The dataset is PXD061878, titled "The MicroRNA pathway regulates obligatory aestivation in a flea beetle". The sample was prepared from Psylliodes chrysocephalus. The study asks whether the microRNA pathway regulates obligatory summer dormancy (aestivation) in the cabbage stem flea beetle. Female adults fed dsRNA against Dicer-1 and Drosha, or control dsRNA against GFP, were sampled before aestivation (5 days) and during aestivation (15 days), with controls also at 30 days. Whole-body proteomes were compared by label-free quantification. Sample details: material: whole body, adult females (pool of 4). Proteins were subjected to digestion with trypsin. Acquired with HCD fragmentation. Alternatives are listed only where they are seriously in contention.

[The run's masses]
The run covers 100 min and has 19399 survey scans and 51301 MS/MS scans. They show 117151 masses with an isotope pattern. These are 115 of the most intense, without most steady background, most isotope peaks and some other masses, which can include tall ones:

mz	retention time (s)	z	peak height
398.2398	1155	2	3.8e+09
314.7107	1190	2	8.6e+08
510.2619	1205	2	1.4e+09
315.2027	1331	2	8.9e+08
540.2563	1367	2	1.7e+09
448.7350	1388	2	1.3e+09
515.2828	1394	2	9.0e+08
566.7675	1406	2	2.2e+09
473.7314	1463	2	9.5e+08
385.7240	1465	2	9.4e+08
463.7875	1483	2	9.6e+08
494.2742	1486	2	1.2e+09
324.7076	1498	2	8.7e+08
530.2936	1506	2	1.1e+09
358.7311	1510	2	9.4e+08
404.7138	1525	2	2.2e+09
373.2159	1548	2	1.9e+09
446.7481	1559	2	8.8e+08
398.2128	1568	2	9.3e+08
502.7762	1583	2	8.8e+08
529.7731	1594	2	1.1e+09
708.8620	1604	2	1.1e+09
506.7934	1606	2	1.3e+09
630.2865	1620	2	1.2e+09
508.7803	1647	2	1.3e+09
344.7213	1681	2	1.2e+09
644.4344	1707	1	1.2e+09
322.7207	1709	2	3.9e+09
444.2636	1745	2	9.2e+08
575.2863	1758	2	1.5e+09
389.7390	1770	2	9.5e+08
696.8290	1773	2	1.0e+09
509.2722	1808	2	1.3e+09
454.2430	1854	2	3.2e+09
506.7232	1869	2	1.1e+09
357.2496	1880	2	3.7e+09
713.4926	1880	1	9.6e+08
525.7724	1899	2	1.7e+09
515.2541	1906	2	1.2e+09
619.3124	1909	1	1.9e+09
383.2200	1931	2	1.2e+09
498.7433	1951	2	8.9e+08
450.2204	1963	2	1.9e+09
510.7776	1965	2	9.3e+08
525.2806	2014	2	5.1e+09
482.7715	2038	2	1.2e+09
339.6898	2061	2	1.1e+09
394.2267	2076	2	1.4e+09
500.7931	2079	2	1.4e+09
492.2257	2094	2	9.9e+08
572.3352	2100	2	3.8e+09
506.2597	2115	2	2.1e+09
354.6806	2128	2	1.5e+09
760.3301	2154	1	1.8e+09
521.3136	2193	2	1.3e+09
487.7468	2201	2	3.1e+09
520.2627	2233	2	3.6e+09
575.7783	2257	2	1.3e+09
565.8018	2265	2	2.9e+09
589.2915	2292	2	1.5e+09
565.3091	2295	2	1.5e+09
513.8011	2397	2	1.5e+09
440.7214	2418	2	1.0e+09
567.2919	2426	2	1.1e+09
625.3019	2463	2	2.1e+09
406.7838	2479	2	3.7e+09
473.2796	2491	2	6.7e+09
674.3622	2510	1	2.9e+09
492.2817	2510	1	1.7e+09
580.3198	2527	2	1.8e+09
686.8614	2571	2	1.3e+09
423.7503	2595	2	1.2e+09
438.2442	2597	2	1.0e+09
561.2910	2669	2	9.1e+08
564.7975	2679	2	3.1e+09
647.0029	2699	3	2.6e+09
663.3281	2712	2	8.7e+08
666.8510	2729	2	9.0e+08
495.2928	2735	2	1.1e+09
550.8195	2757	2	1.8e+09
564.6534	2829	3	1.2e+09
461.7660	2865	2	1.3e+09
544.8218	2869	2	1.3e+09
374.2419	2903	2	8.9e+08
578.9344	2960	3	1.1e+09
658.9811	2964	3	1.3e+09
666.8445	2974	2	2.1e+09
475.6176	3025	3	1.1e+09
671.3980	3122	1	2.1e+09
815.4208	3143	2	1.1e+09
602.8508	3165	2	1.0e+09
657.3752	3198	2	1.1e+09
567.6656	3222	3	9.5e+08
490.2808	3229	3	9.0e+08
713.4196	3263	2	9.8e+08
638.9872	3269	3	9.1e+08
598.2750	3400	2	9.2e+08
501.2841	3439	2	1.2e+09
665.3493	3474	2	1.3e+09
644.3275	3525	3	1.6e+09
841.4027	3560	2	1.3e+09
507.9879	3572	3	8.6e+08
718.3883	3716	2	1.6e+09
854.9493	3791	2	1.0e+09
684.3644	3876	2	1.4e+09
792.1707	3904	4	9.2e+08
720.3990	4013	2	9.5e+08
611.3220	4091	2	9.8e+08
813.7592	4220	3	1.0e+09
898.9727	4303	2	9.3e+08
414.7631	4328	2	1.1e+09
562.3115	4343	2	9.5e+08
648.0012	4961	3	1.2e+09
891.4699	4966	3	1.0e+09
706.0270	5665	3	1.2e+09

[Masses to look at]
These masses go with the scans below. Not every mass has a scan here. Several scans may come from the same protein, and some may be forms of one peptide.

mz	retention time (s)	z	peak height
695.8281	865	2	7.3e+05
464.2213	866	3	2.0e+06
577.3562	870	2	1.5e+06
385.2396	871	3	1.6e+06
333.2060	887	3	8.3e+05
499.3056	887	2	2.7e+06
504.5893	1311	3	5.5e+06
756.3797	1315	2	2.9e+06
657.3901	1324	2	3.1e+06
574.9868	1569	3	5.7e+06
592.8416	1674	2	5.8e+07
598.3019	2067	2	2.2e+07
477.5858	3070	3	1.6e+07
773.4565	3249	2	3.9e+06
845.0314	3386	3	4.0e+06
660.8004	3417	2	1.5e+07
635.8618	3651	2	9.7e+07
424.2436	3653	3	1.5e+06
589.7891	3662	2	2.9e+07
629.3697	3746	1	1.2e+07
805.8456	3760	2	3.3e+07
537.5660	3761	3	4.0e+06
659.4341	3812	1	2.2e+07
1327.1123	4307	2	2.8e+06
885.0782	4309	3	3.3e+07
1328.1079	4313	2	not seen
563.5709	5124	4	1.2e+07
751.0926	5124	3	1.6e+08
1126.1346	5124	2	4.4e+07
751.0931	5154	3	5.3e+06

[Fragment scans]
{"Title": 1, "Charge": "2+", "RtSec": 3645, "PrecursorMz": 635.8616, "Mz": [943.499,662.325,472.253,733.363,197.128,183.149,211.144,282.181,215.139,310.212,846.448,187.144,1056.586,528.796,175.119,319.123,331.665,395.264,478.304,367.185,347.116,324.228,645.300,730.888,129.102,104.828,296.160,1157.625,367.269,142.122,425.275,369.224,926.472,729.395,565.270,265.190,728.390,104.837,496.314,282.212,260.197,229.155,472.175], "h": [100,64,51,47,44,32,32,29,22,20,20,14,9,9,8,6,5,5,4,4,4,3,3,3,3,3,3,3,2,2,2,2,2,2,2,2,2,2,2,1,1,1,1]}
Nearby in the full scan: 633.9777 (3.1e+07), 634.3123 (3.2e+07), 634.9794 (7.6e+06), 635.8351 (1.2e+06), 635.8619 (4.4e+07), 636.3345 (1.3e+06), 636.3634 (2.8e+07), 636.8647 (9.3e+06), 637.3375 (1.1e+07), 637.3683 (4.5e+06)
Peptide: ITLPLAPFNER
Match confidence: 99%
Other possibilities: nothing close
Protein: Uncharacterized protein (PSYICH_LOCUS10826, A0A9P0CZT8)
Marked peaks: {"175.119": "y1", "183.149": "internal LP-28", "187.144": "a2", "197.128": "b2-18", "211.144": "internal LP", "215.139": "b2", "282.181": "internal PLA", "310.212": "b3-18", "324.228": "internal LPL", "331.665": "y5^2", "367.185": "y6^2", "395.264": "internal LPLA", "425.275": "b4", "472.253": "y8^2", "528.796": "y9^2", "565.270": "y4", "645.300": "y5-17", "662.325": "y5", "733.363": "y6", "846.448": "y7", "926.472": "y8-17", "943.499": "y8", "1056.586": "y9", "1157.625": "y10"}

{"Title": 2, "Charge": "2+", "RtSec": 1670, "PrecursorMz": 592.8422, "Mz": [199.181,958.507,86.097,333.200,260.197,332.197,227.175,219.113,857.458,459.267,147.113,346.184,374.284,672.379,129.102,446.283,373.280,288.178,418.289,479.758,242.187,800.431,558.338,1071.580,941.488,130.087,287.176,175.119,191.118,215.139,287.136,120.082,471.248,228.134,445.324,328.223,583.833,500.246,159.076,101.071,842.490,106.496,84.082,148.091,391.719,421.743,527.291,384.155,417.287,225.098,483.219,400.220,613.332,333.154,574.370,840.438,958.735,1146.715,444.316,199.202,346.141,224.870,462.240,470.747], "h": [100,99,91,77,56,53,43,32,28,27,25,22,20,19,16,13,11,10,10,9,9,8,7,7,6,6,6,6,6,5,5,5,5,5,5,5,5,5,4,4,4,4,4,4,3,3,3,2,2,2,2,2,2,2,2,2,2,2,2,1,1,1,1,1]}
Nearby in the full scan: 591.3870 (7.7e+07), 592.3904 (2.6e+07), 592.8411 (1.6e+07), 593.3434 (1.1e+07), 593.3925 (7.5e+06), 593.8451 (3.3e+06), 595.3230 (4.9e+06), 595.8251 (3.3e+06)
Peptide: IITGQNVLGNR
Match confidence: 99%
Other possibilities: nothing close
Protein: Uncharacterized protein (PSYICH_LOCUS10826, A0A9P0CZT8)
Marked peaks: {"86.097": "imm(L/I)", "101.071": "imm(Q)", "159.076": "internal TG", "175.119": "y1", "199.181": "a2", "215.139": "internal IT", "227.175": "b2", "287.136": "internal TGQ", "328.223": "b3", "346.184": "y3", "400.220": "internal ITGQ", "459.267": "y4", "470.747": "y9-18^2", "471.248": "y9-17^2", "479.758": "y9^2", "527.291": "y10-18^2", "558.338": "y5", "583.833": "parent-18^2", "672.379": "y6", "800.431": "y7", "840.438": "y8-17", "857.458": "y8", "941.488": "y9-17", "958.507": "y9"}

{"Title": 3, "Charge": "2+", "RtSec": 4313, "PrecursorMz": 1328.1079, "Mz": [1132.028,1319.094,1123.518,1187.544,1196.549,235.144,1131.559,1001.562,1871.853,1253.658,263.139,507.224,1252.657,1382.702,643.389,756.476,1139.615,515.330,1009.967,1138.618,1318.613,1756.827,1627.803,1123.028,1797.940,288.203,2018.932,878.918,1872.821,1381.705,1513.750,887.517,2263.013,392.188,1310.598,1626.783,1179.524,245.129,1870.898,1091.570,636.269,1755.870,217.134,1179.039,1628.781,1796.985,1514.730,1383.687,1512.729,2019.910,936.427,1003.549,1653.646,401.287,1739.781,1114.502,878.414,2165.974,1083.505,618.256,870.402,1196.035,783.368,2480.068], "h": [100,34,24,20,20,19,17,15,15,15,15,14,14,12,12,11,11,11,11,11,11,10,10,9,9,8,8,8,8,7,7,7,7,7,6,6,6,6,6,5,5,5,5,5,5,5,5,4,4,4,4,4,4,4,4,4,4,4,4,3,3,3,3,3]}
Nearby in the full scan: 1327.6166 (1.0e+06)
Peptide: YVEPFFDEN[Deamidated]MENHNMLQNILR with an M+1 precursor
Match confidence: 90%
Other possibilities: nothing close
Protein: Uncharacterized protein (PSYICH_LOCUS10826, A0A9P0CZT8)
Marked peaks: {"235.144": "a2", "245.129": "b2-18", "263.139": "b2", "288.203": "y2", "392.188": "b3", "401.287": "y3", "507.224": "internal PFFD", "515.330": "y4", "636.269": "internal PFFDE", "643.389": "y5", "756.476": "y6", "783.368": "b6", "870.402": "y14-17^2", "878.918": "y14^2", "887.517": "y7", "936.427": "y15^2", "1001.562": "y8", "1009.967": "y16^2", "1083.505": "y17^2", "1123.028": "y18-18^2", "1123.518": "y18-17^2", "1132.028": "y18^2", "1138.618": "y9", "1139.615": "y9+i", "1187.544": "y19-18^2", "1196.549": "y19^2", "1252.657": "y10", "1253.658": "y10+i", "1318.613": "parent-18^2", "1319.094": "parent-17^2", "1381.705": "y11", "1382.702": "y11+i", "1512.729": "y12", "1653.646": "b13", "1739.781": "y14-17", "1756.827": "y14", "1871.853": "y15", "2018.932": "y16", "2165.974": "y17", "2263.013": "y18", "2480.068": "b20"}

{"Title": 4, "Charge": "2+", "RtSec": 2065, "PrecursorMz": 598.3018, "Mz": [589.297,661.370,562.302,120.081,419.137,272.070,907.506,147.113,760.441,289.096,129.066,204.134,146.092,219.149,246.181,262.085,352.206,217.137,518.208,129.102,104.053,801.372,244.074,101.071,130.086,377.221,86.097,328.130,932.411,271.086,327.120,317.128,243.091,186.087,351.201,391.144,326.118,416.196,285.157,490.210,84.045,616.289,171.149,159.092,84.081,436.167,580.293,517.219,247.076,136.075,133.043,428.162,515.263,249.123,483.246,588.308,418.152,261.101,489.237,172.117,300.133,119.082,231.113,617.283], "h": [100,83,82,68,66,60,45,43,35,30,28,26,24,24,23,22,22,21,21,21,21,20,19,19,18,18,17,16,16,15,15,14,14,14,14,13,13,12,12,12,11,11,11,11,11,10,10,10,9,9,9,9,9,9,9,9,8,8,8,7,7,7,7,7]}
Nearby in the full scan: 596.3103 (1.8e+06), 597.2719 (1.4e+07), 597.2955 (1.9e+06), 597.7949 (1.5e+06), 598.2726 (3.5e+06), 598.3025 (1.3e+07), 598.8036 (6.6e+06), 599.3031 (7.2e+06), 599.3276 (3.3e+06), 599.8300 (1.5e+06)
Peptide: QC[Carbamidomethyl]FVVGQMVK
Match confidence: 99%
Other possibilities: nothing close
Protein: Uncharacterized protein (PSYICH_LOCUS10826, A0A9P0CZT8)
Marked peaks: {"84.045": "imm(Q-17)", "84.081": "imm(K-17)", "101.071": "a1", "104.053": "imm(M)", "120.081": "imm(F)", "129.102": "y1-18", "130.086": "y1-17", "133.043": "imm(C(cam))", "147.113": "y1", "186.087": "internal GQ", "246.181": "y2", "261.101": "a2", "271.086": "b2-18", "272.070": "b2-17", "285.157": "internal VGQ", "289.096": "b2", "317.128": "internal GQM", "377.221": "y3", "416.196": "internal VGQM", "418.152": "b3-18", "419.137": "b3-17", "436.167": "b3", "517.219": "b4-18", "518.208": "b4-17", "562.302": "y5", "589.297": "parent-18^2", "616.289": "b5-18", "661.370": "y6", "760.441": "y7", "801.372": "b7-18", "907.506": "y8", "932.411": "b8-18"}

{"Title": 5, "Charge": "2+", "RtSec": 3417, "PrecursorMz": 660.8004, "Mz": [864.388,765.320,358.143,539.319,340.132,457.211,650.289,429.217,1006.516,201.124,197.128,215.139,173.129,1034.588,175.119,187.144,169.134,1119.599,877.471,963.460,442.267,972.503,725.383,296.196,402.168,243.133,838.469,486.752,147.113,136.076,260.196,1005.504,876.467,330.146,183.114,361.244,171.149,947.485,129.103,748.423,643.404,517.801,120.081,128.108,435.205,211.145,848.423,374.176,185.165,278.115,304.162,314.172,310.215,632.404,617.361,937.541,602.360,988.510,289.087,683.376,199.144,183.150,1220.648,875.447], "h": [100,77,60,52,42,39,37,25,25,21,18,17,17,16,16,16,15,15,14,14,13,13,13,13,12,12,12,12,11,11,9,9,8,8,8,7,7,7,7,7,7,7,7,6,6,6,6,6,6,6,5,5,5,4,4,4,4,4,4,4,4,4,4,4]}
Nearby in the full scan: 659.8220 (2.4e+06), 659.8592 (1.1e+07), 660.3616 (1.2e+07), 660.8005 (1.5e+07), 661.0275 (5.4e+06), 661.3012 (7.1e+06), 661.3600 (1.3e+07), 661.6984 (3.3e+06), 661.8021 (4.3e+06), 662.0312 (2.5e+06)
Peptide: C[Pyro-carbamidomethyl]TLVVDSQMER
Match confidence: 70%
Other possibilities: nothing close
Protein: Uncharacterized protein (PSYICH_LOCUS10826, A0A9P0CZT8), if the peptide is right
Marked peaks: {"171.149": "internal VV-28", "175.119": "y1", "187.144": "internal TL-28", "197.128": "internal TL-18", "199.144": "internal VV", "215.139": "internal TL", "304.162": "y2", "314.172": "internal VVD", "330.146": "a3", "340.132": "b3-18", "358.143": "b3", "429.217": "a4", "435.205": "y3", "457.211": "b4", "650.289": "y5", "765.320": "y6", "864.388": "y7", "963.460": "y8"}

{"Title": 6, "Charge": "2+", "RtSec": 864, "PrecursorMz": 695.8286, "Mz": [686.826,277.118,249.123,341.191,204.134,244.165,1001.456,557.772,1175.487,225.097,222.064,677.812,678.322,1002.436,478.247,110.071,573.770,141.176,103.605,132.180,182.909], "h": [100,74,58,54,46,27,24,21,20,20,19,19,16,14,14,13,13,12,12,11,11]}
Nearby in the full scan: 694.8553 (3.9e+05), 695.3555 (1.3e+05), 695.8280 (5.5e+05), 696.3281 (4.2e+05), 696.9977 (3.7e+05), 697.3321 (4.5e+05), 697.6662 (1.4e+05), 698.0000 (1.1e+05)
Peptide: EFIEQEHHHGK
Match confidence: 99%
Other possibilities: nothing close
Protein: Uncharacterized protein (PSYICH_LOCUS10826, A0A9P0CZT8)
Marked peaks: {"110.071": "imm(H)", "204.134": "y2", "249.123": "a2", "277.118": "b2", "341.191": "y3", "478.247": "y4", "557.772": "y9^2", "686.826": "parent-18^2", "1001.456": "y8"}

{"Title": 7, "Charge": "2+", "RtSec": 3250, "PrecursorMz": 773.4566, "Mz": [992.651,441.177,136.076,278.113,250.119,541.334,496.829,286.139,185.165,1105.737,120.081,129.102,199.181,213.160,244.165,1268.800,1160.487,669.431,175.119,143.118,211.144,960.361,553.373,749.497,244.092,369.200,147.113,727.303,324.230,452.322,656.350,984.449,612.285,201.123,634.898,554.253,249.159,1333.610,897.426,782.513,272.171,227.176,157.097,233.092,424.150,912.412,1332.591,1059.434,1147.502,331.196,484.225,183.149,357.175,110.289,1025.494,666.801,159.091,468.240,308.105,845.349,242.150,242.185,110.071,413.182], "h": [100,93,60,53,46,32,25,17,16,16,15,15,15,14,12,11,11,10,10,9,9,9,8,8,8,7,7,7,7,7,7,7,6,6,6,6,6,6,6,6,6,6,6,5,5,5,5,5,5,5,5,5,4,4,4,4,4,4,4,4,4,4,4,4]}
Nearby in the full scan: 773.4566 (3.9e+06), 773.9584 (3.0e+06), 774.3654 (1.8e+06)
Peptide: NYYLPLLKPLSPK
Match confidence: 99%
Other possibilities: nothing close
Protein: Uncharacterized protein (PSYICH_LOCUS10826, A0A9P0CZT8)
Marked peaks: {"129.102": "y1-18", "136.076": "imm(Y)", "147.113": "y1", "183.149": "internal LP-28", "199.181": "internal LL-28", "201.123": "internal LS", "211.144": "internal LP", "227.176": "internal LL", "242.185": "internal LK", "244.165": "y2", "250.119": "a2", "278.113": "b2", "324.230": "internal LPL", "331.196": "y3", "413.182": "a3", "424.150": "b3-17", "441.177": "b3", "452.322": "internal PLLK", "496.829": "y9^2", "541.334": "y5", "553.373": "y10^2", "634.898": "y11^2", "669.431": "y6", "782.513": "y7", "992.651": "y9", "1105.737": "y10", "1268.800": "y11"}

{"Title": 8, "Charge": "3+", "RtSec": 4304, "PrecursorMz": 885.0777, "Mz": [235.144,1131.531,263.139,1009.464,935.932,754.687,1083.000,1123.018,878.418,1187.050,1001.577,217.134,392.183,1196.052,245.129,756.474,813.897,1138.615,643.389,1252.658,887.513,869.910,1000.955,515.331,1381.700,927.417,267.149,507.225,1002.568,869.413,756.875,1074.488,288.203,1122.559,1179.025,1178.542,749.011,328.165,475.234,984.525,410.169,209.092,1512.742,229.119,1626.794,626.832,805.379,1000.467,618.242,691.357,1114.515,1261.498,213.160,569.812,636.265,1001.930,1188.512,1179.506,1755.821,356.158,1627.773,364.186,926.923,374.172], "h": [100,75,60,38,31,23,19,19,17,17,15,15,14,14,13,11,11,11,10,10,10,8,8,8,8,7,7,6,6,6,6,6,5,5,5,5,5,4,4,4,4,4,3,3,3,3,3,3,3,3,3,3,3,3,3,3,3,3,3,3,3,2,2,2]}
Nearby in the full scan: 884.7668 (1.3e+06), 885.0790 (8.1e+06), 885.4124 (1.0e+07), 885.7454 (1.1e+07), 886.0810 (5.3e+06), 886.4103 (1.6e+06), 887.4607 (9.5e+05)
Peptide: YVEPFFDENMENHNMLQNILR
Match confidence: 99%
Other possibilities: nothing close
Protein: Uncharacterized protein (PSYICH_LOCUS10826, A0A9P0CZT8)
Marked peaks: {"229.119": "internal VE", "235.144": "a2", "245.129": "b2-18", "263.139": "b2", "288.203": "y2", "364.186": "a3", "374.172": "b3-18", "392.183": "b3", "410.169": "internal FFD", "507.225": "internal PFFD", "515.331": "y4", "569.812": "y9^2", "626.832": "y10^2", "636.265": "internal PFFDE", "643.389": "y5", "691.357": "y11^2", "754.687": "y18^3", "756.474": "y6", "756.875": "y12^2", "805.379": "y13-17^2", "813.897": "y13^2", "869.413": "y14-18^2", "869.910": "y14-17^2", "878.418": "y14^2", "887.513": "y7", "926.923": "y15-18^2", "927.417": "y15-17^2", "935.932": "y15^2", "984.525": "y8-17", "1000.467": "y16-18^2", "1000.955": "y16-17^2", "1009.464": "y16^2", "1074.488": "y17-17^2", "1083.000": "y17^2", "1123.018": "y18-17^2", "1131.531": "y18^2", "1138.615": "y9", "1187.050": "y19-18^2", "1196.052": "y19^2", "1252.658": "y10", "1381.700": "y11", "1512.742": "y12", "1626.794": "y13", "1755.821": "y14"}

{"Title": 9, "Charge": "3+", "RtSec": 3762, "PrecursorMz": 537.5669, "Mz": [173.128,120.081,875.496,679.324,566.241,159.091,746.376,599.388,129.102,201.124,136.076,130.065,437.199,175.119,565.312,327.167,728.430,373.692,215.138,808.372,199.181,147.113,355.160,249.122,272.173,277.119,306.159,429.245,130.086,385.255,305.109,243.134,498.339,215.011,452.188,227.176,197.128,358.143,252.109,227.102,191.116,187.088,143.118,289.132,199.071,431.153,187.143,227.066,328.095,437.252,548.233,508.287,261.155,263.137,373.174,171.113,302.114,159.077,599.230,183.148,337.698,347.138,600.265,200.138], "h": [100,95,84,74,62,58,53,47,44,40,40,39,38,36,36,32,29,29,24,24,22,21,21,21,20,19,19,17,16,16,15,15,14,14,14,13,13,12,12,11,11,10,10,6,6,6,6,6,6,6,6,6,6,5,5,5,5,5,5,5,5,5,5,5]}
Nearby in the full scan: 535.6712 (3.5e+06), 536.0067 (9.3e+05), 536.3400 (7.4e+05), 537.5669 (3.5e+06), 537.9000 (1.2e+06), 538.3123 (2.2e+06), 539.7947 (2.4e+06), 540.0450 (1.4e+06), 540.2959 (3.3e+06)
Peptide: ESGVEDWELEMMR
Match confidence: 99%
Other possibilities: nothing close
Protein: Uncharacterized protein (PSYICH_LOCUS10826, A0A9P0CZT8)
Marked peaks: {"159.091": "imm(W)", "175.119": "y1", "199.071": "b2-18", "289.132": "y2-17", "306.159": "y2", "355.160": "b4-18", "373.174": "b4", "431.153": "internal EDW", "437.199": "y3", "548.233": "y4-18", "566.241": "y4", "599.230": "b6-18", "679.324": "y5", "808.372": "y6"}

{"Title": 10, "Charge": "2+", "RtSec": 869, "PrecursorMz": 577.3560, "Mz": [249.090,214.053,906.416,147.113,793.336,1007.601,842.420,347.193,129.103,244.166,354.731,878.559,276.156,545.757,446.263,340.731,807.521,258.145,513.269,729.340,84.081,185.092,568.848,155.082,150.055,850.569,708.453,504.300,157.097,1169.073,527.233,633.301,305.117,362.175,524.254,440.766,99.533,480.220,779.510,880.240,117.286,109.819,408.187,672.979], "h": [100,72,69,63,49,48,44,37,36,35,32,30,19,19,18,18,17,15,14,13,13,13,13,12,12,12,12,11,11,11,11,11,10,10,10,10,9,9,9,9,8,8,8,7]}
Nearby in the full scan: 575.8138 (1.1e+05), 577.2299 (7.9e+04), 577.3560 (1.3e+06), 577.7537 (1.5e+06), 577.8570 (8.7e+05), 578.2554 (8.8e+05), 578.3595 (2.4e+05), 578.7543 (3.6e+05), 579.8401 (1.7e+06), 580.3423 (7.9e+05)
Peptide: RKPQVVVAEK
Match confidence: 90%
Other possibilities: nothing close
Protein: Uncharacterized protein (PSYICH_LOCUS10826, A0A9P0CZT8)
Marked peaks: {"84.081": "imm(K-17)", "129.103": "y1-18", "147.113": "y1", "258.145": "y2-18", "276.156": "y2", "347.193": "y3", "354.731": "b6^2", "446.263": "y4", "504.300": "b9^2", "568.848": "parent-17^2", "708.453": "b6", "807.521": "b7", "850.569": "a8", "878.559": "b8", "1007.601": "b9"}
Likely also present: TM[Oxidation]IC[Carbamidomethyl]QNM[Oxidation]PK (2+), giving y2 244.166, b2 249.090, b3 362.175, y5 633.301, y6 793.336, y7 906.416

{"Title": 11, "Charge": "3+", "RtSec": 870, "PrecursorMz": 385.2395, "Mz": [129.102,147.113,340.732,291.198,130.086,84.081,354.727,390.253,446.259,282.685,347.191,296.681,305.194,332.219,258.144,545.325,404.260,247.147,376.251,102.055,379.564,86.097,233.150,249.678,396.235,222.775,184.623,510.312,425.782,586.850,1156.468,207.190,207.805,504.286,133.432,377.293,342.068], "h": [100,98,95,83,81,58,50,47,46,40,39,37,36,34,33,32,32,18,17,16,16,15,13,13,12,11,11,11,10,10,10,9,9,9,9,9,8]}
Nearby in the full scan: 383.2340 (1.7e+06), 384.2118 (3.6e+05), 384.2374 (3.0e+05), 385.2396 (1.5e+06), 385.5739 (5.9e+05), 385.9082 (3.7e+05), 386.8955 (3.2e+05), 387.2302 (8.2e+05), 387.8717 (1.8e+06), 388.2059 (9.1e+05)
Same neutral mass as scan 10, in a different charge state and at about the same time. The peaks in common include that scan's b6^2, y1, y3 and y4.
Peptide: RKPQVVVAEK
Match confidence: 99%
Other possibilities: nothing close
Protein: Uncharacterized protein (PSYICH_LOCUS10826, A0A9P0CZT8)
Marked peaks: {"84.081": "imm(K-17)", "102.055": "imm(E)", "129.102": "y1-18", "130.086": "y1-17", "147.113": "y1", "247.147": "b4-17^2", "258.144": "y2-18", "296.681": "b5-17^2", "305.194": "b5^2", "347.191": "y3", "354.727": "b6^2", "379.564": "parent-17^3", "404.260": "b7^2", "446.259": "y4", "510.312": "b4", "545.325": "y5"}

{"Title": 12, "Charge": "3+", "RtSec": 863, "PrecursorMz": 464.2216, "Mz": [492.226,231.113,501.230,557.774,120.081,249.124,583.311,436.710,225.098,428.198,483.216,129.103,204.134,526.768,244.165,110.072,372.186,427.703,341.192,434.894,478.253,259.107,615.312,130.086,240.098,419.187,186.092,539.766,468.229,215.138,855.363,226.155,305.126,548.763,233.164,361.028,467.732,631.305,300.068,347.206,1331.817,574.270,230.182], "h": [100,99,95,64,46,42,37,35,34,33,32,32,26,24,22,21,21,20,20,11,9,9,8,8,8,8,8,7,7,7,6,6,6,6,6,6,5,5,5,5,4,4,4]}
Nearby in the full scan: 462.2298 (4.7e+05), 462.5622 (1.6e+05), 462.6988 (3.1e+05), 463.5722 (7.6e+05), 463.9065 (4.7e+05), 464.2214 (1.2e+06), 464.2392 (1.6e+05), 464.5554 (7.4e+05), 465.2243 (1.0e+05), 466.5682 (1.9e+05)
The same neutral mass as scan 6, at another charge and at about the same time. The peaks in common include that scan's y2, y3, y4 and y9^2.
Peptide: EFIEQEHHHGK
Match confidence: 99%
Other possibilities: nothing close
Protein: Uncharacterized protein (PSYICH_LOCUS10826, A0A9P0CZT8)
Marked peaks: {"110.072": "imm(H)", "120.081": "imm(F)", "129.103": "y1-18", "130.086": "y1-17", "204.134": "y2", "231.113": "y4-17^2", "249.124": "a2", "259.107": "b2-18", "341.192": "y3", "372.186": "b3-18", "427.703": "y7-18^2", "428.198": "y7-17^2", "436.710": "y7^2", "478.253": "y4", "492.226": "y8-18^2", "501.230": "y8^2", "548.763": "y9-18^2", "557.774": "y9^2", "615.312": "y5", "631.305": "y10^2"}

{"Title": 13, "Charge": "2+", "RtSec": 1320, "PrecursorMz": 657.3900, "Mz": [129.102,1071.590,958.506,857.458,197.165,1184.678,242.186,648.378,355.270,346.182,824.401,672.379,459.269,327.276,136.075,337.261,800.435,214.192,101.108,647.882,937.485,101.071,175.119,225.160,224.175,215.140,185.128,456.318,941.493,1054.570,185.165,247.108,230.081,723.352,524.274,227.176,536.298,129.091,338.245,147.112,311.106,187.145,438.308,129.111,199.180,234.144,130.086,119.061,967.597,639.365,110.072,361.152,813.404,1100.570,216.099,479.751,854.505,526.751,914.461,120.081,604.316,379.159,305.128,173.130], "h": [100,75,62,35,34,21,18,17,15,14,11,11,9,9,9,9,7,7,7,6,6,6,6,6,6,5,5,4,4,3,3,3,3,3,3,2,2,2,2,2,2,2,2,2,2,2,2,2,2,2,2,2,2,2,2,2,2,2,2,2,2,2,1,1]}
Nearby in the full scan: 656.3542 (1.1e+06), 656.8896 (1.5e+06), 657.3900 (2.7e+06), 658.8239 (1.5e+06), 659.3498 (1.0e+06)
Peptide: KIITGQNVLGNR with an M+1 precursor
Match confidence: 99%
Other possibilities: nothing close
Protein: Uncharacterized protein (PSYICH_LOCUS10826, A0A9P0CZT8)
Marked peaks: {"101.071": "imm(Q)", "101.108": "a1", "175.119": "y1", "187.145": "internal IT-28", "199.180": "internal II-28", "214.192": "a2", "215.140": "internal IT", "224.175": "b2-18", "225.160": "b2-17", "227.176": "internal II", "242.186": "b2", "327.276": "a3", "337.261": "b3-18", "338.245": "b3-17", "346.182": "y3", "355.270": "b3", "438.308": "b4-18", "456.318": "b4", "459.269": "y4", "479.751": "y9^2", "536.298": "y10^2", "647.882": "parent-18^2", "648.378": "parent-17^2", "672.379": "y6", "800.435": "y7", "854.505": "b8", "857.458": "y8", "958.506": "y9", "967.597": "b9", "1054.570": "y10-17", "1071.590": "y10", "1184.678": "y11"}

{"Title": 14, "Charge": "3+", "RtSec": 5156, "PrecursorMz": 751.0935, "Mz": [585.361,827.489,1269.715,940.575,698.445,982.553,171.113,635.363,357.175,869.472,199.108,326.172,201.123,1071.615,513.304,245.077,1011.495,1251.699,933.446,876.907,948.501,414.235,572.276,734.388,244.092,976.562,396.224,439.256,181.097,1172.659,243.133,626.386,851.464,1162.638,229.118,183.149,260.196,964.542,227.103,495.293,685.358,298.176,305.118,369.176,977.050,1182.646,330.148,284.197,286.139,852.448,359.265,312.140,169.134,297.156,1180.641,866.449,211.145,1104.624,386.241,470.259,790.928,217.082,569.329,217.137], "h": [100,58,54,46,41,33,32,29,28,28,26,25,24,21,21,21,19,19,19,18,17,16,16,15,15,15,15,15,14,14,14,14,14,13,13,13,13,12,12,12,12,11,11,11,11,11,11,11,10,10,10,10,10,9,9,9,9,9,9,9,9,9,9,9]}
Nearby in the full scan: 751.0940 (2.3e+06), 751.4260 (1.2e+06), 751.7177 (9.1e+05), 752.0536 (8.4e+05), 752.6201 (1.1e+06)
Peptide: LGGSVVLDQLPTMLEIPEVIK
Match confidence: 99%
Other possibilities: nothing close
Protein: Uncharacterized protein (PSYICH_LOCUS10826, A0A9P0CZT8)
Marked peaks: {"171.113": "b2", "181.097": "internal PT-18", "183.149": "internal LP-28", "199.108": "internal PT", "201.123": "internal LD-28", "211.145": "internal LP", "227.103": "internal PE", "229.118": "internal LD", "243.133": "internal LE", "244.092": "internal DQ", "260.196": "y2", "297.156": "b4-18", "312.140": "internal PTM-18", "326.172": "internal PEV", "330.148": "internal PTM", "357.175": "internal LDQ", "359.265": "y3", "386.241": "a5", "396.224": "b5-18", "414.235": "b5", "439.256": "internal IPEV", "470.259": "internal LDQL", "495.293": "b6-18", "513.304": "b6", "572.276": "internal PTMLE", "585.361": "y5", "626.386": "b7", "635.363": "y11^2", "685.358": "internal PTMLEI", "698.445": "y6", "827.489": "y7", "851.464": "b9-18", "852.448": "b9-17", "869.472": "b9", "940.575": "y8", "964.542": "b10-18", "982.553": "b10", "1071.615": "y9", "1162.638": "b12-18", "1172.659": "y10", "1251.699": "y11-18", "1269.715": "y11"}

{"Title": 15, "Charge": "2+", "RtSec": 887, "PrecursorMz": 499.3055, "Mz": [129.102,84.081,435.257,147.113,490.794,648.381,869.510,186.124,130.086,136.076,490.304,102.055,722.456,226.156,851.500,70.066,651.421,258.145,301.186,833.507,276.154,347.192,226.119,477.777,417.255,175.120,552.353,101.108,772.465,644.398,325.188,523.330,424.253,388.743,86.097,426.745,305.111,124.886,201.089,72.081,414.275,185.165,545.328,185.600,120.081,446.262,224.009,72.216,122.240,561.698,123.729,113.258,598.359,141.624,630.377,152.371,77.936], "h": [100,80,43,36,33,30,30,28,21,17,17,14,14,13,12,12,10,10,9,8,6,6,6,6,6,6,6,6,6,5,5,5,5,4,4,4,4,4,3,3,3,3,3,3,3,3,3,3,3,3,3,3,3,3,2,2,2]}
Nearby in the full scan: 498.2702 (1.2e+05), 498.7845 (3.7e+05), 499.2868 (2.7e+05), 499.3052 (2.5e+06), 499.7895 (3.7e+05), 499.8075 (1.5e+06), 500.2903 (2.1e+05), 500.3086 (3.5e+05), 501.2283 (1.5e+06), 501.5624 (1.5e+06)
Compared with scan 11, this peptide measures about 156.10 Da lighter. Shared peaks include that scan's y1, y3, y4 and y5.
Peptide: KPQVVVAEK
Match confidence: 99%
Other possibilities: nothing close
Protein: Uncharacterized protein (PSYICH_LOCUS10826, A0A9P0CZT8)
Marked peaks: {"70.066": "imm(P)", "72.081": "imm(V)", "84.081": "imm(K-17)", "101.108": "a1", "102.055": "imm(E)", "129.102": "y1-18", "130.086": "y1-17", "147.113": "y1", "226.119": "internal PQ", "226.156": "b2", "258.145": "y2-18", "276.154": "y2", "325.188": "internal PQV", "347.192": "y3", "417.255": "b8-18^2", "424.253": "internal PQVV", "426.745": "y8-17^2", "435.257": "y8^2", "446.262": "y4", "490.304": "parent-18^2", "490.794": "parent-17^2", "545.328": "y5", "552.353": "b5", "644.398": "y6", "651.421": "b6", "722.456": "b7", "772.465": "y7", "851.500": "b8", "869.510": "y8"}

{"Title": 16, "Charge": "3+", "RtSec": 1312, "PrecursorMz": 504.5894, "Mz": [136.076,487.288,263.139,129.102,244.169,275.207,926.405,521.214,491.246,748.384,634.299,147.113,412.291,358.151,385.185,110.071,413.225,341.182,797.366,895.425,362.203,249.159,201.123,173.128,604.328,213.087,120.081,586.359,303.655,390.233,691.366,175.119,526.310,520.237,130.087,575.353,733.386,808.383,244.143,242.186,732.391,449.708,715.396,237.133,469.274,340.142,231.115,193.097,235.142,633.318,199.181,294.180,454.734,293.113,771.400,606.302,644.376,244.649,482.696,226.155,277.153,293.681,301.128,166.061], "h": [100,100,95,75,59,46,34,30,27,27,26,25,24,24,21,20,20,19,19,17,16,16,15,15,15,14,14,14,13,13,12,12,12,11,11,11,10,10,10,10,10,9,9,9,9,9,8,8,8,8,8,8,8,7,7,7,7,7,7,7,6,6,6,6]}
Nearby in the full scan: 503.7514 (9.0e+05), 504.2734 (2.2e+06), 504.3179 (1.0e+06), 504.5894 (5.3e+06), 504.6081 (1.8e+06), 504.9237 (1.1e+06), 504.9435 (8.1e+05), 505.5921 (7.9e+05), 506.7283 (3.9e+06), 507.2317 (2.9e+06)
Peptide: GYHYIYEVPDKK
Match confidence: 99%
Other possibilities: nothing close
Protein: Uncharacterized protein (PSYICH_LOCUS10826, A0A9P0CZT8)
Marked peaks: {"110.071": "imm(H)", "129.102": "y1-18", "130.087": "y1-17", "136.076": "imm(Y)", "147.113": "y1", "193.097": "a2", "213.087": "internal PD", "235.142": "y4-18^2", "249.159": "internal YI-28", "275.207": "y2", "277.153": "internal YI", "293.113": "internal YE", "293.681": "y5^2", "301.128": "internal YH", "340.142": "b3-18", "341.182": "internal PDK", "358.151": "b3", "390.233": "y3", "469.274": "y4-18", "487.288": "y4", "521.214": "b4", "586.359": "y5", "606.302": "a5", "634.299": "b5", "715.396": "y6", "797.366": "b6", "926.405": "b7"}
Likely also present: KVAIYSTGSLESQK (3+), giving y3 362.203, b4 412.291, y4 491.246, b5 575.353, y5 604.328, y6 691.366, y7 748.384

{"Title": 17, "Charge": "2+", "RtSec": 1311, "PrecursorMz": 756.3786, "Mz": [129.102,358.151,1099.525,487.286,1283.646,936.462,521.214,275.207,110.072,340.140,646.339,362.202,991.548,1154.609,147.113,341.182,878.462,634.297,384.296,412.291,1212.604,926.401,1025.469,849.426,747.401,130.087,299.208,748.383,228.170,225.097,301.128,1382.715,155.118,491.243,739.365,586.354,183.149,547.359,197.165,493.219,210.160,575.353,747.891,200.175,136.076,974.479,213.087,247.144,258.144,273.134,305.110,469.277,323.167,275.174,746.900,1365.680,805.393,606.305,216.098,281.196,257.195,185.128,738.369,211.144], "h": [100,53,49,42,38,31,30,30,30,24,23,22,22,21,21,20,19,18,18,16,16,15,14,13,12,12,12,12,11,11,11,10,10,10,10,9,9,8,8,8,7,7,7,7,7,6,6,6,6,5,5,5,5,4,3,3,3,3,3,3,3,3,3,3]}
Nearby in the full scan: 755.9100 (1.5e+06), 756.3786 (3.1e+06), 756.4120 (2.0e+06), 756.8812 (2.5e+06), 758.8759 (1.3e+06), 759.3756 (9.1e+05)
The same neutral mass as scan 16, at another charge and at about the same time. The peaks in common include that scan's b3, b4, b5, b7, y1, y2, y4 and y5.
Peptide: GYHYIYEVPDKK
Match confidence: 99%
Other possibilities: nothing close
Protein: Uncharacterized protein (PSYICH_LOCUS10826, A0A9P0CZT8)
Marked peaks: {"110.072": "imm(H)", "129.102": "y1-18", "130.087": "y1-17", "136.076": "imm(Y)", "147.113": "y1", "213.087": "internal PD", "257.195": "y2-18", "273.134": "internal YH-28", "275.207": "y2", "301.128": "internal YH", "340.140": "b3-18", "341.182": "internal PDK", "358.151": "b3", "469.277": "y4-18", "487.286": "y4", "493.219": "a4", "521.214": "b4", "586.354": "y5", "606.305": "a5", "634.297": "b5", "646.339": "y10^2", "878.462": "y7", "926.401": "b7", "991.548": "y8", "1025.469": "b8", "1154.609": "y9"}
Likely also present: KVAIYSTGSLESQK (2+), giving b2 228.170, b3 299.208, y3 362.202, b4 412.291, y4 491.243, b5 575.353, y7 748.383, y8 849.426, y9 936.462, y10 1099.525, y11 1212.604, y12 1283.646, y13 1382.715

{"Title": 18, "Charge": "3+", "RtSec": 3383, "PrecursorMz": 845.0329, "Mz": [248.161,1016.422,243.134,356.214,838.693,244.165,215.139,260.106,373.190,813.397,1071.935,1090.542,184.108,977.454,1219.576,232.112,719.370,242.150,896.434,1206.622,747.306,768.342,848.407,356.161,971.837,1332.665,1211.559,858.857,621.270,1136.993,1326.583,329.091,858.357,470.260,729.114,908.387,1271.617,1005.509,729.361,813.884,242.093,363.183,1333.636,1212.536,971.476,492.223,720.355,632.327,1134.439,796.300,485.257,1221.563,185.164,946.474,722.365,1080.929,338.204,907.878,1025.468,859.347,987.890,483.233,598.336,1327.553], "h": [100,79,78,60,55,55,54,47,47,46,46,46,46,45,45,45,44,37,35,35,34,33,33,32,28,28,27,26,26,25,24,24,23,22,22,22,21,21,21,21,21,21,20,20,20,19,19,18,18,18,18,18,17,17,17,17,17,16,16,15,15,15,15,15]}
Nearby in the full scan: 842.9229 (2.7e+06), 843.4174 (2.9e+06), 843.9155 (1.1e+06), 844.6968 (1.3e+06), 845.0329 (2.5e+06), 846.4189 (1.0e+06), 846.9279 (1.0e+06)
Peptide: QMLQGC[Carbamidomethyl]VEEMDWEKFEEDTK with an M+1 precursor
Match confidence: 99%
Other possibilities: nothing close
Protein: Uncharacterized protein (PSYICH_LOCUS10826, A0A9P0CZT8)
Marked peaks: {"232.112": "a2", "242.093": "b2-18", "248.161": "y2", "260.106": "b2", "356.161": "b3-17", "363.183": "y3", "373.190": "b3", "483.233": "b4-18", "492.223": "y4", "621.270": "y5", "768.342": "y6", "838.693": "parent-18^3", "858.357": "y13^2", "858.857": "y13^2+i", "896.434": "y7", "907.878": "y14^2", "908.387": "y14^2+i", "987.890": "y15^2", "1016.422": "y16^2", "1025.468": "y8", "1071.935": "y17-17^2", "1134.439": "b18-17^2", "1136.993": "y18^2", "1211.559": "y9", "1326.583": "y10"}

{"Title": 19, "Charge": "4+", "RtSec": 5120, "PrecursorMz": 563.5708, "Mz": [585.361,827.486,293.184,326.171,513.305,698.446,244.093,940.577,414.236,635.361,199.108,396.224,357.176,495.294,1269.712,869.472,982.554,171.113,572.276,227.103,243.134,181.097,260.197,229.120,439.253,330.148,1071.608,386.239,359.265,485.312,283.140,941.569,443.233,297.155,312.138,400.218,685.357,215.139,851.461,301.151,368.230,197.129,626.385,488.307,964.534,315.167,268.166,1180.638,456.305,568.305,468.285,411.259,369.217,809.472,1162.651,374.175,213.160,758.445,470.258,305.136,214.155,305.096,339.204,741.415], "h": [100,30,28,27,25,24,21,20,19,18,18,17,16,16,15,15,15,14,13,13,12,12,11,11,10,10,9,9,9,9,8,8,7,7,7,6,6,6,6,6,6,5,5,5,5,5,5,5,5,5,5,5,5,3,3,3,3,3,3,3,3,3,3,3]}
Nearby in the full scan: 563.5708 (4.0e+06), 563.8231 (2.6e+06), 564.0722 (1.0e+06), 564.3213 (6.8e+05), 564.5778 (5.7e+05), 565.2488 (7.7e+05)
Same neutral mass as scan 14, in a different charge state. Recurring here: scan 14's y3, y5, y6, y7, y8, y9, y11 and y11^2.
Peptide: LGGSVVLDQLPTMLEIPEVIK
Match confidence: 99%
Other possibilities: nothing close
Protein: Uncharacterized protein (PSYICH_LOCUS10826, A0A9P0CZT8)
Marked peaks: {"171.113": "b2", "181.097": "internal PT-18", "199.108": "internal PT", "213.160": "internal VL", "215.139": "internal LE-28", "227.103": "internal PE", "229.120": "internal LD", "243.134": "internal LE", "244.093": "internal DQ", "260.197": "y2", "293.184": "y5^2", "297.155": "b4-18", "301.151": "internal GGSV", "312.138": "internal PTM-18", "315.167": "b4", "326.171": "internal PEV", "330.148": "internal PTM", "339.204": "internal QLP", "357.176": "internal LDQ", "359.265": "y3", "374.175": "internal MLE", "386.239": "a5", "396.224": "b5-18", "414.236": "b5", "439.253": "internal IPEV", "443.233": "internal LPTM", "470.258": "internal LDQL", "485.312": "a6", "488.307": "y4", "495.294": "b6-18", "513.305": "b6", "572.276": "internal PTMLE", "585.361": "y5", "626.385": "b7", "635.361": "y11^2", "685.357": "internal PTMLEI", "698.446": "y6", "741.415": "b8", "809.472": "y7-18", "827.486": "y7", "851.461": "b9-18", "869.472": "b9", "940.577": "y8", "982.554": "b10", "1071.608": "y9", "1162.651": "b12-18", "1269.712": "y11"}

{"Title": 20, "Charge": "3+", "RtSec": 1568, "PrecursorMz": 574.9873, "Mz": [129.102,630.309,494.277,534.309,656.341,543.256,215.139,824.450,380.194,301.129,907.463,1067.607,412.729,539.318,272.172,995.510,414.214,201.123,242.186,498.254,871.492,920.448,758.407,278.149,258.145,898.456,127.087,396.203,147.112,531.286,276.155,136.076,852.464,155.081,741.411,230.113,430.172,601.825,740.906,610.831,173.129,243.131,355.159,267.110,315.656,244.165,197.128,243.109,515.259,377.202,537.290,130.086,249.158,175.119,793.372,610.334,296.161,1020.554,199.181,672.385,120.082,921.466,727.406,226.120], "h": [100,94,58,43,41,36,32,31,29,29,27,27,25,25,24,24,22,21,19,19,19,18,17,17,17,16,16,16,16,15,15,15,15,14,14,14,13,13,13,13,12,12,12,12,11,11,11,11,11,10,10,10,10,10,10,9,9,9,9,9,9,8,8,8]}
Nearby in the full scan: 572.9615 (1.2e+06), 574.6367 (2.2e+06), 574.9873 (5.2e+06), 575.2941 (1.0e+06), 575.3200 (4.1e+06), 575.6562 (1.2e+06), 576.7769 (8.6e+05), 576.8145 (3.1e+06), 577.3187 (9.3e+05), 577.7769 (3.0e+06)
Peptide: IEHYIPVLKPQEEK
Match confidence: 99%
Other possibilities: nothing close
Protein: Uncharacterized protein (PSYICH_LOCUS10826, A0A9P0CZT8)
Marked peaks: {"129.102": "y1-18", "130.086": "y1-17", "136.076": "imm(Y)", "147.112": "y1", "215.139": "a2", "243.131": "b2", "258.145": "y2-18", "276.155": "y2", "315.656": "y5^2", "355.159": "internal PQE", "377.202": "b6^2", "380.194": "b3", "414.214": "internal HYI", "430.172": "internal EHY", "494.277": "y12^3", "515.259": "a4", "534.309": "y9^2", "537.290": "y13^3", "543.256": "b4", "630.309": "y5", "656.341": "b5", "672.385": "y11^2", "740.906": "y12^2", "741.411": "y12^2+i", "758.407": "y6", "852.464": "b7", "871.492": "y7", "1067.607": "y9"}

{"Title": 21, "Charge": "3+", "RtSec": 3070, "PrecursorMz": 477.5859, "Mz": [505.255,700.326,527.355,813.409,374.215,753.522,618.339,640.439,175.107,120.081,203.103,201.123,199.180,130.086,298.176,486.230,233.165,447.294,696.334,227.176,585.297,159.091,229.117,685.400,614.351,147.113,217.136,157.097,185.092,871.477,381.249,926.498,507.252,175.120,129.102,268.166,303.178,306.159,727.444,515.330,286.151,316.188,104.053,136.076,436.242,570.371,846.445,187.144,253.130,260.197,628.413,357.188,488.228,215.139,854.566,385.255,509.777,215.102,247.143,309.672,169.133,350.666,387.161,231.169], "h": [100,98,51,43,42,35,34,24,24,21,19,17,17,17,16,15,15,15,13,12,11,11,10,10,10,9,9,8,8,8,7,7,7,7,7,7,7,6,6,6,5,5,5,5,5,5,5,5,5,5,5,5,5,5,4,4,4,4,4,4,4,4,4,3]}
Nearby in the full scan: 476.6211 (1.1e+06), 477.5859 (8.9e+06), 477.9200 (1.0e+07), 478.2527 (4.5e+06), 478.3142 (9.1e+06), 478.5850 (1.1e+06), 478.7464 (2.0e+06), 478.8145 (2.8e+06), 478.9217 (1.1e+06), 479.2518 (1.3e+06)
Peptide: DRDVVDIIMAQR
Match confidence: 99%
Other possibilities: nothing close
Protein: Uncharacterized protein (PSYICH_LOCUS10826, A0A9P0CZT8)
Marked peaks: {"104.053": "imm(M)", "175.120": "y1", "199.180": "internal II-28", "201.123": "internal DI-28", "215.102": "internal DV", "227.176": "internal II", "229.117": "internal DI", "253.130": "y4^2", "286.151": "y2-17", "303.178": "y2", "309.672": "y5^2", "350.666": "b6^2", "357.188": "y3-17", "374.215": "y3", "387.161": "b3", "486.230": "b4", "488.228": "y4-17", "505.255": "y4", "585.297": "b5", "618.339": "y5", "700.326": "b6", "813.409": "b7", "846.445": "y7", "926.498": "b8"}

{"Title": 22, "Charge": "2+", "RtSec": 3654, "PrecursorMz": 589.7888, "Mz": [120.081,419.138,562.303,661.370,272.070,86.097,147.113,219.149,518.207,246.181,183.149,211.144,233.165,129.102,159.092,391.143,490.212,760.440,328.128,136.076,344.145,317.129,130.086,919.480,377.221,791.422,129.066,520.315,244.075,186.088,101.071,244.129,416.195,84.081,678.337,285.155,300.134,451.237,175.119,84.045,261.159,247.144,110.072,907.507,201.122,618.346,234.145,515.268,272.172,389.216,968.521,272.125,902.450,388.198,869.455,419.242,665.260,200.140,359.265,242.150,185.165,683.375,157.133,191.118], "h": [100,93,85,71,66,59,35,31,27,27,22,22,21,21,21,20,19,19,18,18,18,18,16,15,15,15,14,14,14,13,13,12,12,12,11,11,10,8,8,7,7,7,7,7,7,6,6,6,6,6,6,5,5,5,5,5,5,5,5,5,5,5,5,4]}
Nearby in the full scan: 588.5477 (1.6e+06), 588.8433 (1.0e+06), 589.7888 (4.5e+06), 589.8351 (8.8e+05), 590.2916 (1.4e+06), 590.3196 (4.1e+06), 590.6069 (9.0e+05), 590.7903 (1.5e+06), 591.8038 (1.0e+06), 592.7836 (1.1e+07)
Compared with scan 4, the neutral mass is about 17.03 Da lighter. The peaks in common include that scan's y1, y2, y3, y5, y6, y7 and y8. Moved by the same mass: that scan's b2 to 272.070, b3 to 419.138.
Peptide: [Gln->pyro-Glu]-QC[Carbamidomethyl]FVVGQMVK
Match confidence: 99%
Other possibilities: nothing close
Protein: Uncharacterized protein (PSYICH_LOCUS10826, A0A9P0CZT8)
Marked peaks: {"84.045": "a1", "84.081": "imm(K-17)", "101.071": "imm(Q)", "120.081": "imm(F)", "129.102": "y1-18", "130.086": "y1-17", "147.113": "y1", "186.088": "internal GQ", "219.149": "internal FV-28", "244.075": "a2", "246.181": "y2", "247.144": "internal FV", "272.070": "b2", "285.155": "internal VGQ", "317.129": "internal GQM", "377.221": "y3", "391.143": "a3", "416.195": "internal VGQM", "419.138": "b3", "490.212": "a4", "518.207": "b4", "562.303": "y5", "661.370": "y6", "760.440": "y7", "907.507": "y8"}

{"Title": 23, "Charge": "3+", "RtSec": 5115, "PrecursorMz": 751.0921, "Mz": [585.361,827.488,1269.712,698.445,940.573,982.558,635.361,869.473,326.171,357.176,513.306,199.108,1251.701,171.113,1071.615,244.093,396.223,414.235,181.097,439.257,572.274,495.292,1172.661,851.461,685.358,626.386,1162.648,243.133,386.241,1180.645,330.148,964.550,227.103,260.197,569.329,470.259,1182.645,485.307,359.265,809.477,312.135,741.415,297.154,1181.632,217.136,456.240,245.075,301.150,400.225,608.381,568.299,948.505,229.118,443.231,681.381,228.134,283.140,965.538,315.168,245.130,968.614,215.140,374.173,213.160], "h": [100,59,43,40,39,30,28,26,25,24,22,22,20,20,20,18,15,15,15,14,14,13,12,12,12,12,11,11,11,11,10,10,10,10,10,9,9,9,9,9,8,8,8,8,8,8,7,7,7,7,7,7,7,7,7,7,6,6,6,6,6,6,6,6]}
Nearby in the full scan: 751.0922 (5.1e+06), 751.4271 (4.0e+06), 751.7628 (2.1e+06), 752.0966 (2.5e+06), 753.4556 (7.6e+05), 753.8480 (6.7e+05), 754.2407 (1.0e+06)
Same neutral mass as scan 19, in a different charge state and at about the same time. Shared peaks include that scan's y3, y5, y6, y7, y8, y9, y11 and y11^2.
Peptide: LGGSVVLDQLPTMLEIPEVIK
Match confidence: 99%
Other possibilities: nothing close
Protein: Uncharacterized protein (PSYICH_LOCUS10826, A0A9P0CZT8)
Marked peaks: {"171.113": "b2", "181.097": "internal PT-18", "199.108": "internal PT", "213.160": "internal VL", "215.140": "internal LE-28", "217.136": "internal ML-28", "227.103": "internal PE", "228.134": "b3", "229.118": "internal LD", "243.133": "internal LE", "244.093": "internal DQ", "245.130": "internal ML", "260.197": "y2", "297.154": "b4-18", "301.150": "internal GGSV", "315.168": "b4", "326.171": "internal PEV", "330.148": "internal PTM", "357.176": "internal LDQ", "359.265": "y3", "374.173": "internal MLE", "386.241": "a5", "396.223": "b5-18", "414.235": "b5", "439.257": "internal IPEV", "443.231": "internal LPTM", "470.259": "internal LDQL", "485.307": "a6", "495.292": "b6-18", "513.306": "b6", "572.274": "internal PTMLE", "585.361": "y5", "608.381": "b7-18", "626.386": "b7", "635.361": "y11^2", "685.358": "internal PTMLEI", "698.445": "y6", "741.415": "b8", "809.477": "y7-18", "827.488": "y7", "851.461": "b9-18", "869.473": "b9", "940.573": "y8", "964.550": "b10-18", "965.538": "b10-17", "982.558": "b10", "1071.615": "y9", "1162.648": "b12-18", "1172.661": "y10", "1251.701": "y11-18", "1269.712": "y11"}

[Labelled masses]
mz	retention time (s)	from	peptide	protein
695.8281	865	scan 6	EFIEQEHHHGK	Uncharacterized protein (A0A9P0CZT8)
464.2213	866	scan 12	EFIEQEHHHGK	Uncharacterized protein (A0A9P0CZT8)
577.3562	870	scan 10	RKPQVVVAEK	Uncharacterized protein (A0A9P0CZT8)
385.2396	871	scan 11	RKPQVVVAEK	Uncharacterized protein (A0A9P0CZT8)
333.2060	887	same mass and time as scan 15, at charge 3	KPQVVVAEK	Uncharacterized protein (A0A9P0CZT8)
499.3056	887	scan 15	KPQVVVAEK	Uncharacterized protein (A0A9P0CZT8)
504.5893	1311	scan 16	GYHYIYEVPDKK	Uncharacterized protein (A0A9P0CZT8)
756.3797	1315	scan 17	GYHYIYEVPDKK	Uncharacterized protein (A0A9P0CZT8)
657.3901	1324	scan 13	KIITGQNVLGNR with an M+1 precursor	Uncharacterized protein (A0A9P0CZT8)
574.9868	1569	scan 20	IEHYIPVLKPQEEK	Uncharacterized protein (A0A9P0CZT8)
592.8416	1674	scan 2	IITGQNVLGNR	Uncharacterized protein (A0A9P0CZT8)
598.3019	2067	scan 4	QC[Carbamidomethyl]FVVGQMVK	Uncharacterized protein (A0A9P0CZT8)
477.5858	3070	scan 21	DRDVVDIIMAQR	Uncharacterized protein (A0A9P0CZT8)
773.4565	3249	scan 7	NYYLPLLKPLSPK	Uncharacterized protein (A0A9P0CZT8)
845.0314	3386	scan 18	QMLQGC[Carbamidomethyl]VEEMDWEKFEEDTK with an M+1 precursor	Uncharacterized protein (A0A9P0CZT8)
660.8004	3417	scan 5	C[Pyro-carbamidomethyl]TLVVDSQMER (uncertain)	Uncharacterized protein (A0A9P0CZT8), if the peptide is right
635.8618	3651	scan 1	ITLPLAPFNER	Uncharacterized protein (A0A9P0CZT8)
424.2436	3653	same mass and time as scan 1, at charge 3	ITLPLAPFNER	Uncharacterized protein (A0A9P0CZT8)
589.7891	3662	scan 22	[Gln->pyro-Glu]-QC[Carbamidomethyl]FVVGQMVK	Uncharacterized protein (A0A9P0CZT8)
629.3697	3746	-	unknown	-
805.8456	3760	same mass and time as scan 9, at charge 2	ESGVEDWELEMMR	Uncharacterized protein (A0A9P0CZT8)
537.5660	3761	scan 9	ESGVEDWELEMMR	Uncharacterized protein (A0A9P0CZT8)
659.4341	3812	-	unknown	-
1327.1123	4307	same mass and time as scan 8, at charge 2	YVEPFFDENMENHNMLQNILR	Uncharacterized protein (A0A9P0CZT8)
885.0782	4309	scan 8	YVEPFFDENMENHNMLQNILR	Uncharacterized protein (A0A9P0CZT8)
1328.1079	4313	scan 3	YVEPFFDEN[Deamidated]MENHNMLQNILR with an M+1 precursor	Uncharacterized protein (A0A9P0CZT8)
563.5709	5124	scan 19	LGGSVVLDQLPTMLEIPEVIK	Uncharacterized protein (A0A9P0CZT8)
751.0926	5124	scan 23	LGGSVVLDQLPTMLEIPEVIK	Uncharacterized protein (A0A9P0CZT8)
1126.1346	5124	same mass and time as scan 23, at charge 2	LGGSVVLDQLPTMLEIPEVIK	Uncharacterized protein (A0A9P0CZT8)
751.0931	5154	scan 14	LGGSVVLDQLPTMLEIPEVIK	Uncharacterized protein (A0A9P0CZT8)

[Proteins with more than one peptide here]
- Scans 1, 2, 3, 4, 6, 7, 8, 9, 10, 11, 12, 13, 14, 15, 16, 17, 18, 19, 20, 21, 22 and 23: 15 peptides of Uncharacterized protein (PSYICH_LOCUS10826, A0A9P0CZT8). These scans cover residues 22-34, 40-65, 91-111, 118-129, 144-155, 169-179, 191-201, 214-226, 245-264, 298-318, 344-353 and 472-481 of its 617 residues. Scan 5 may belong here too.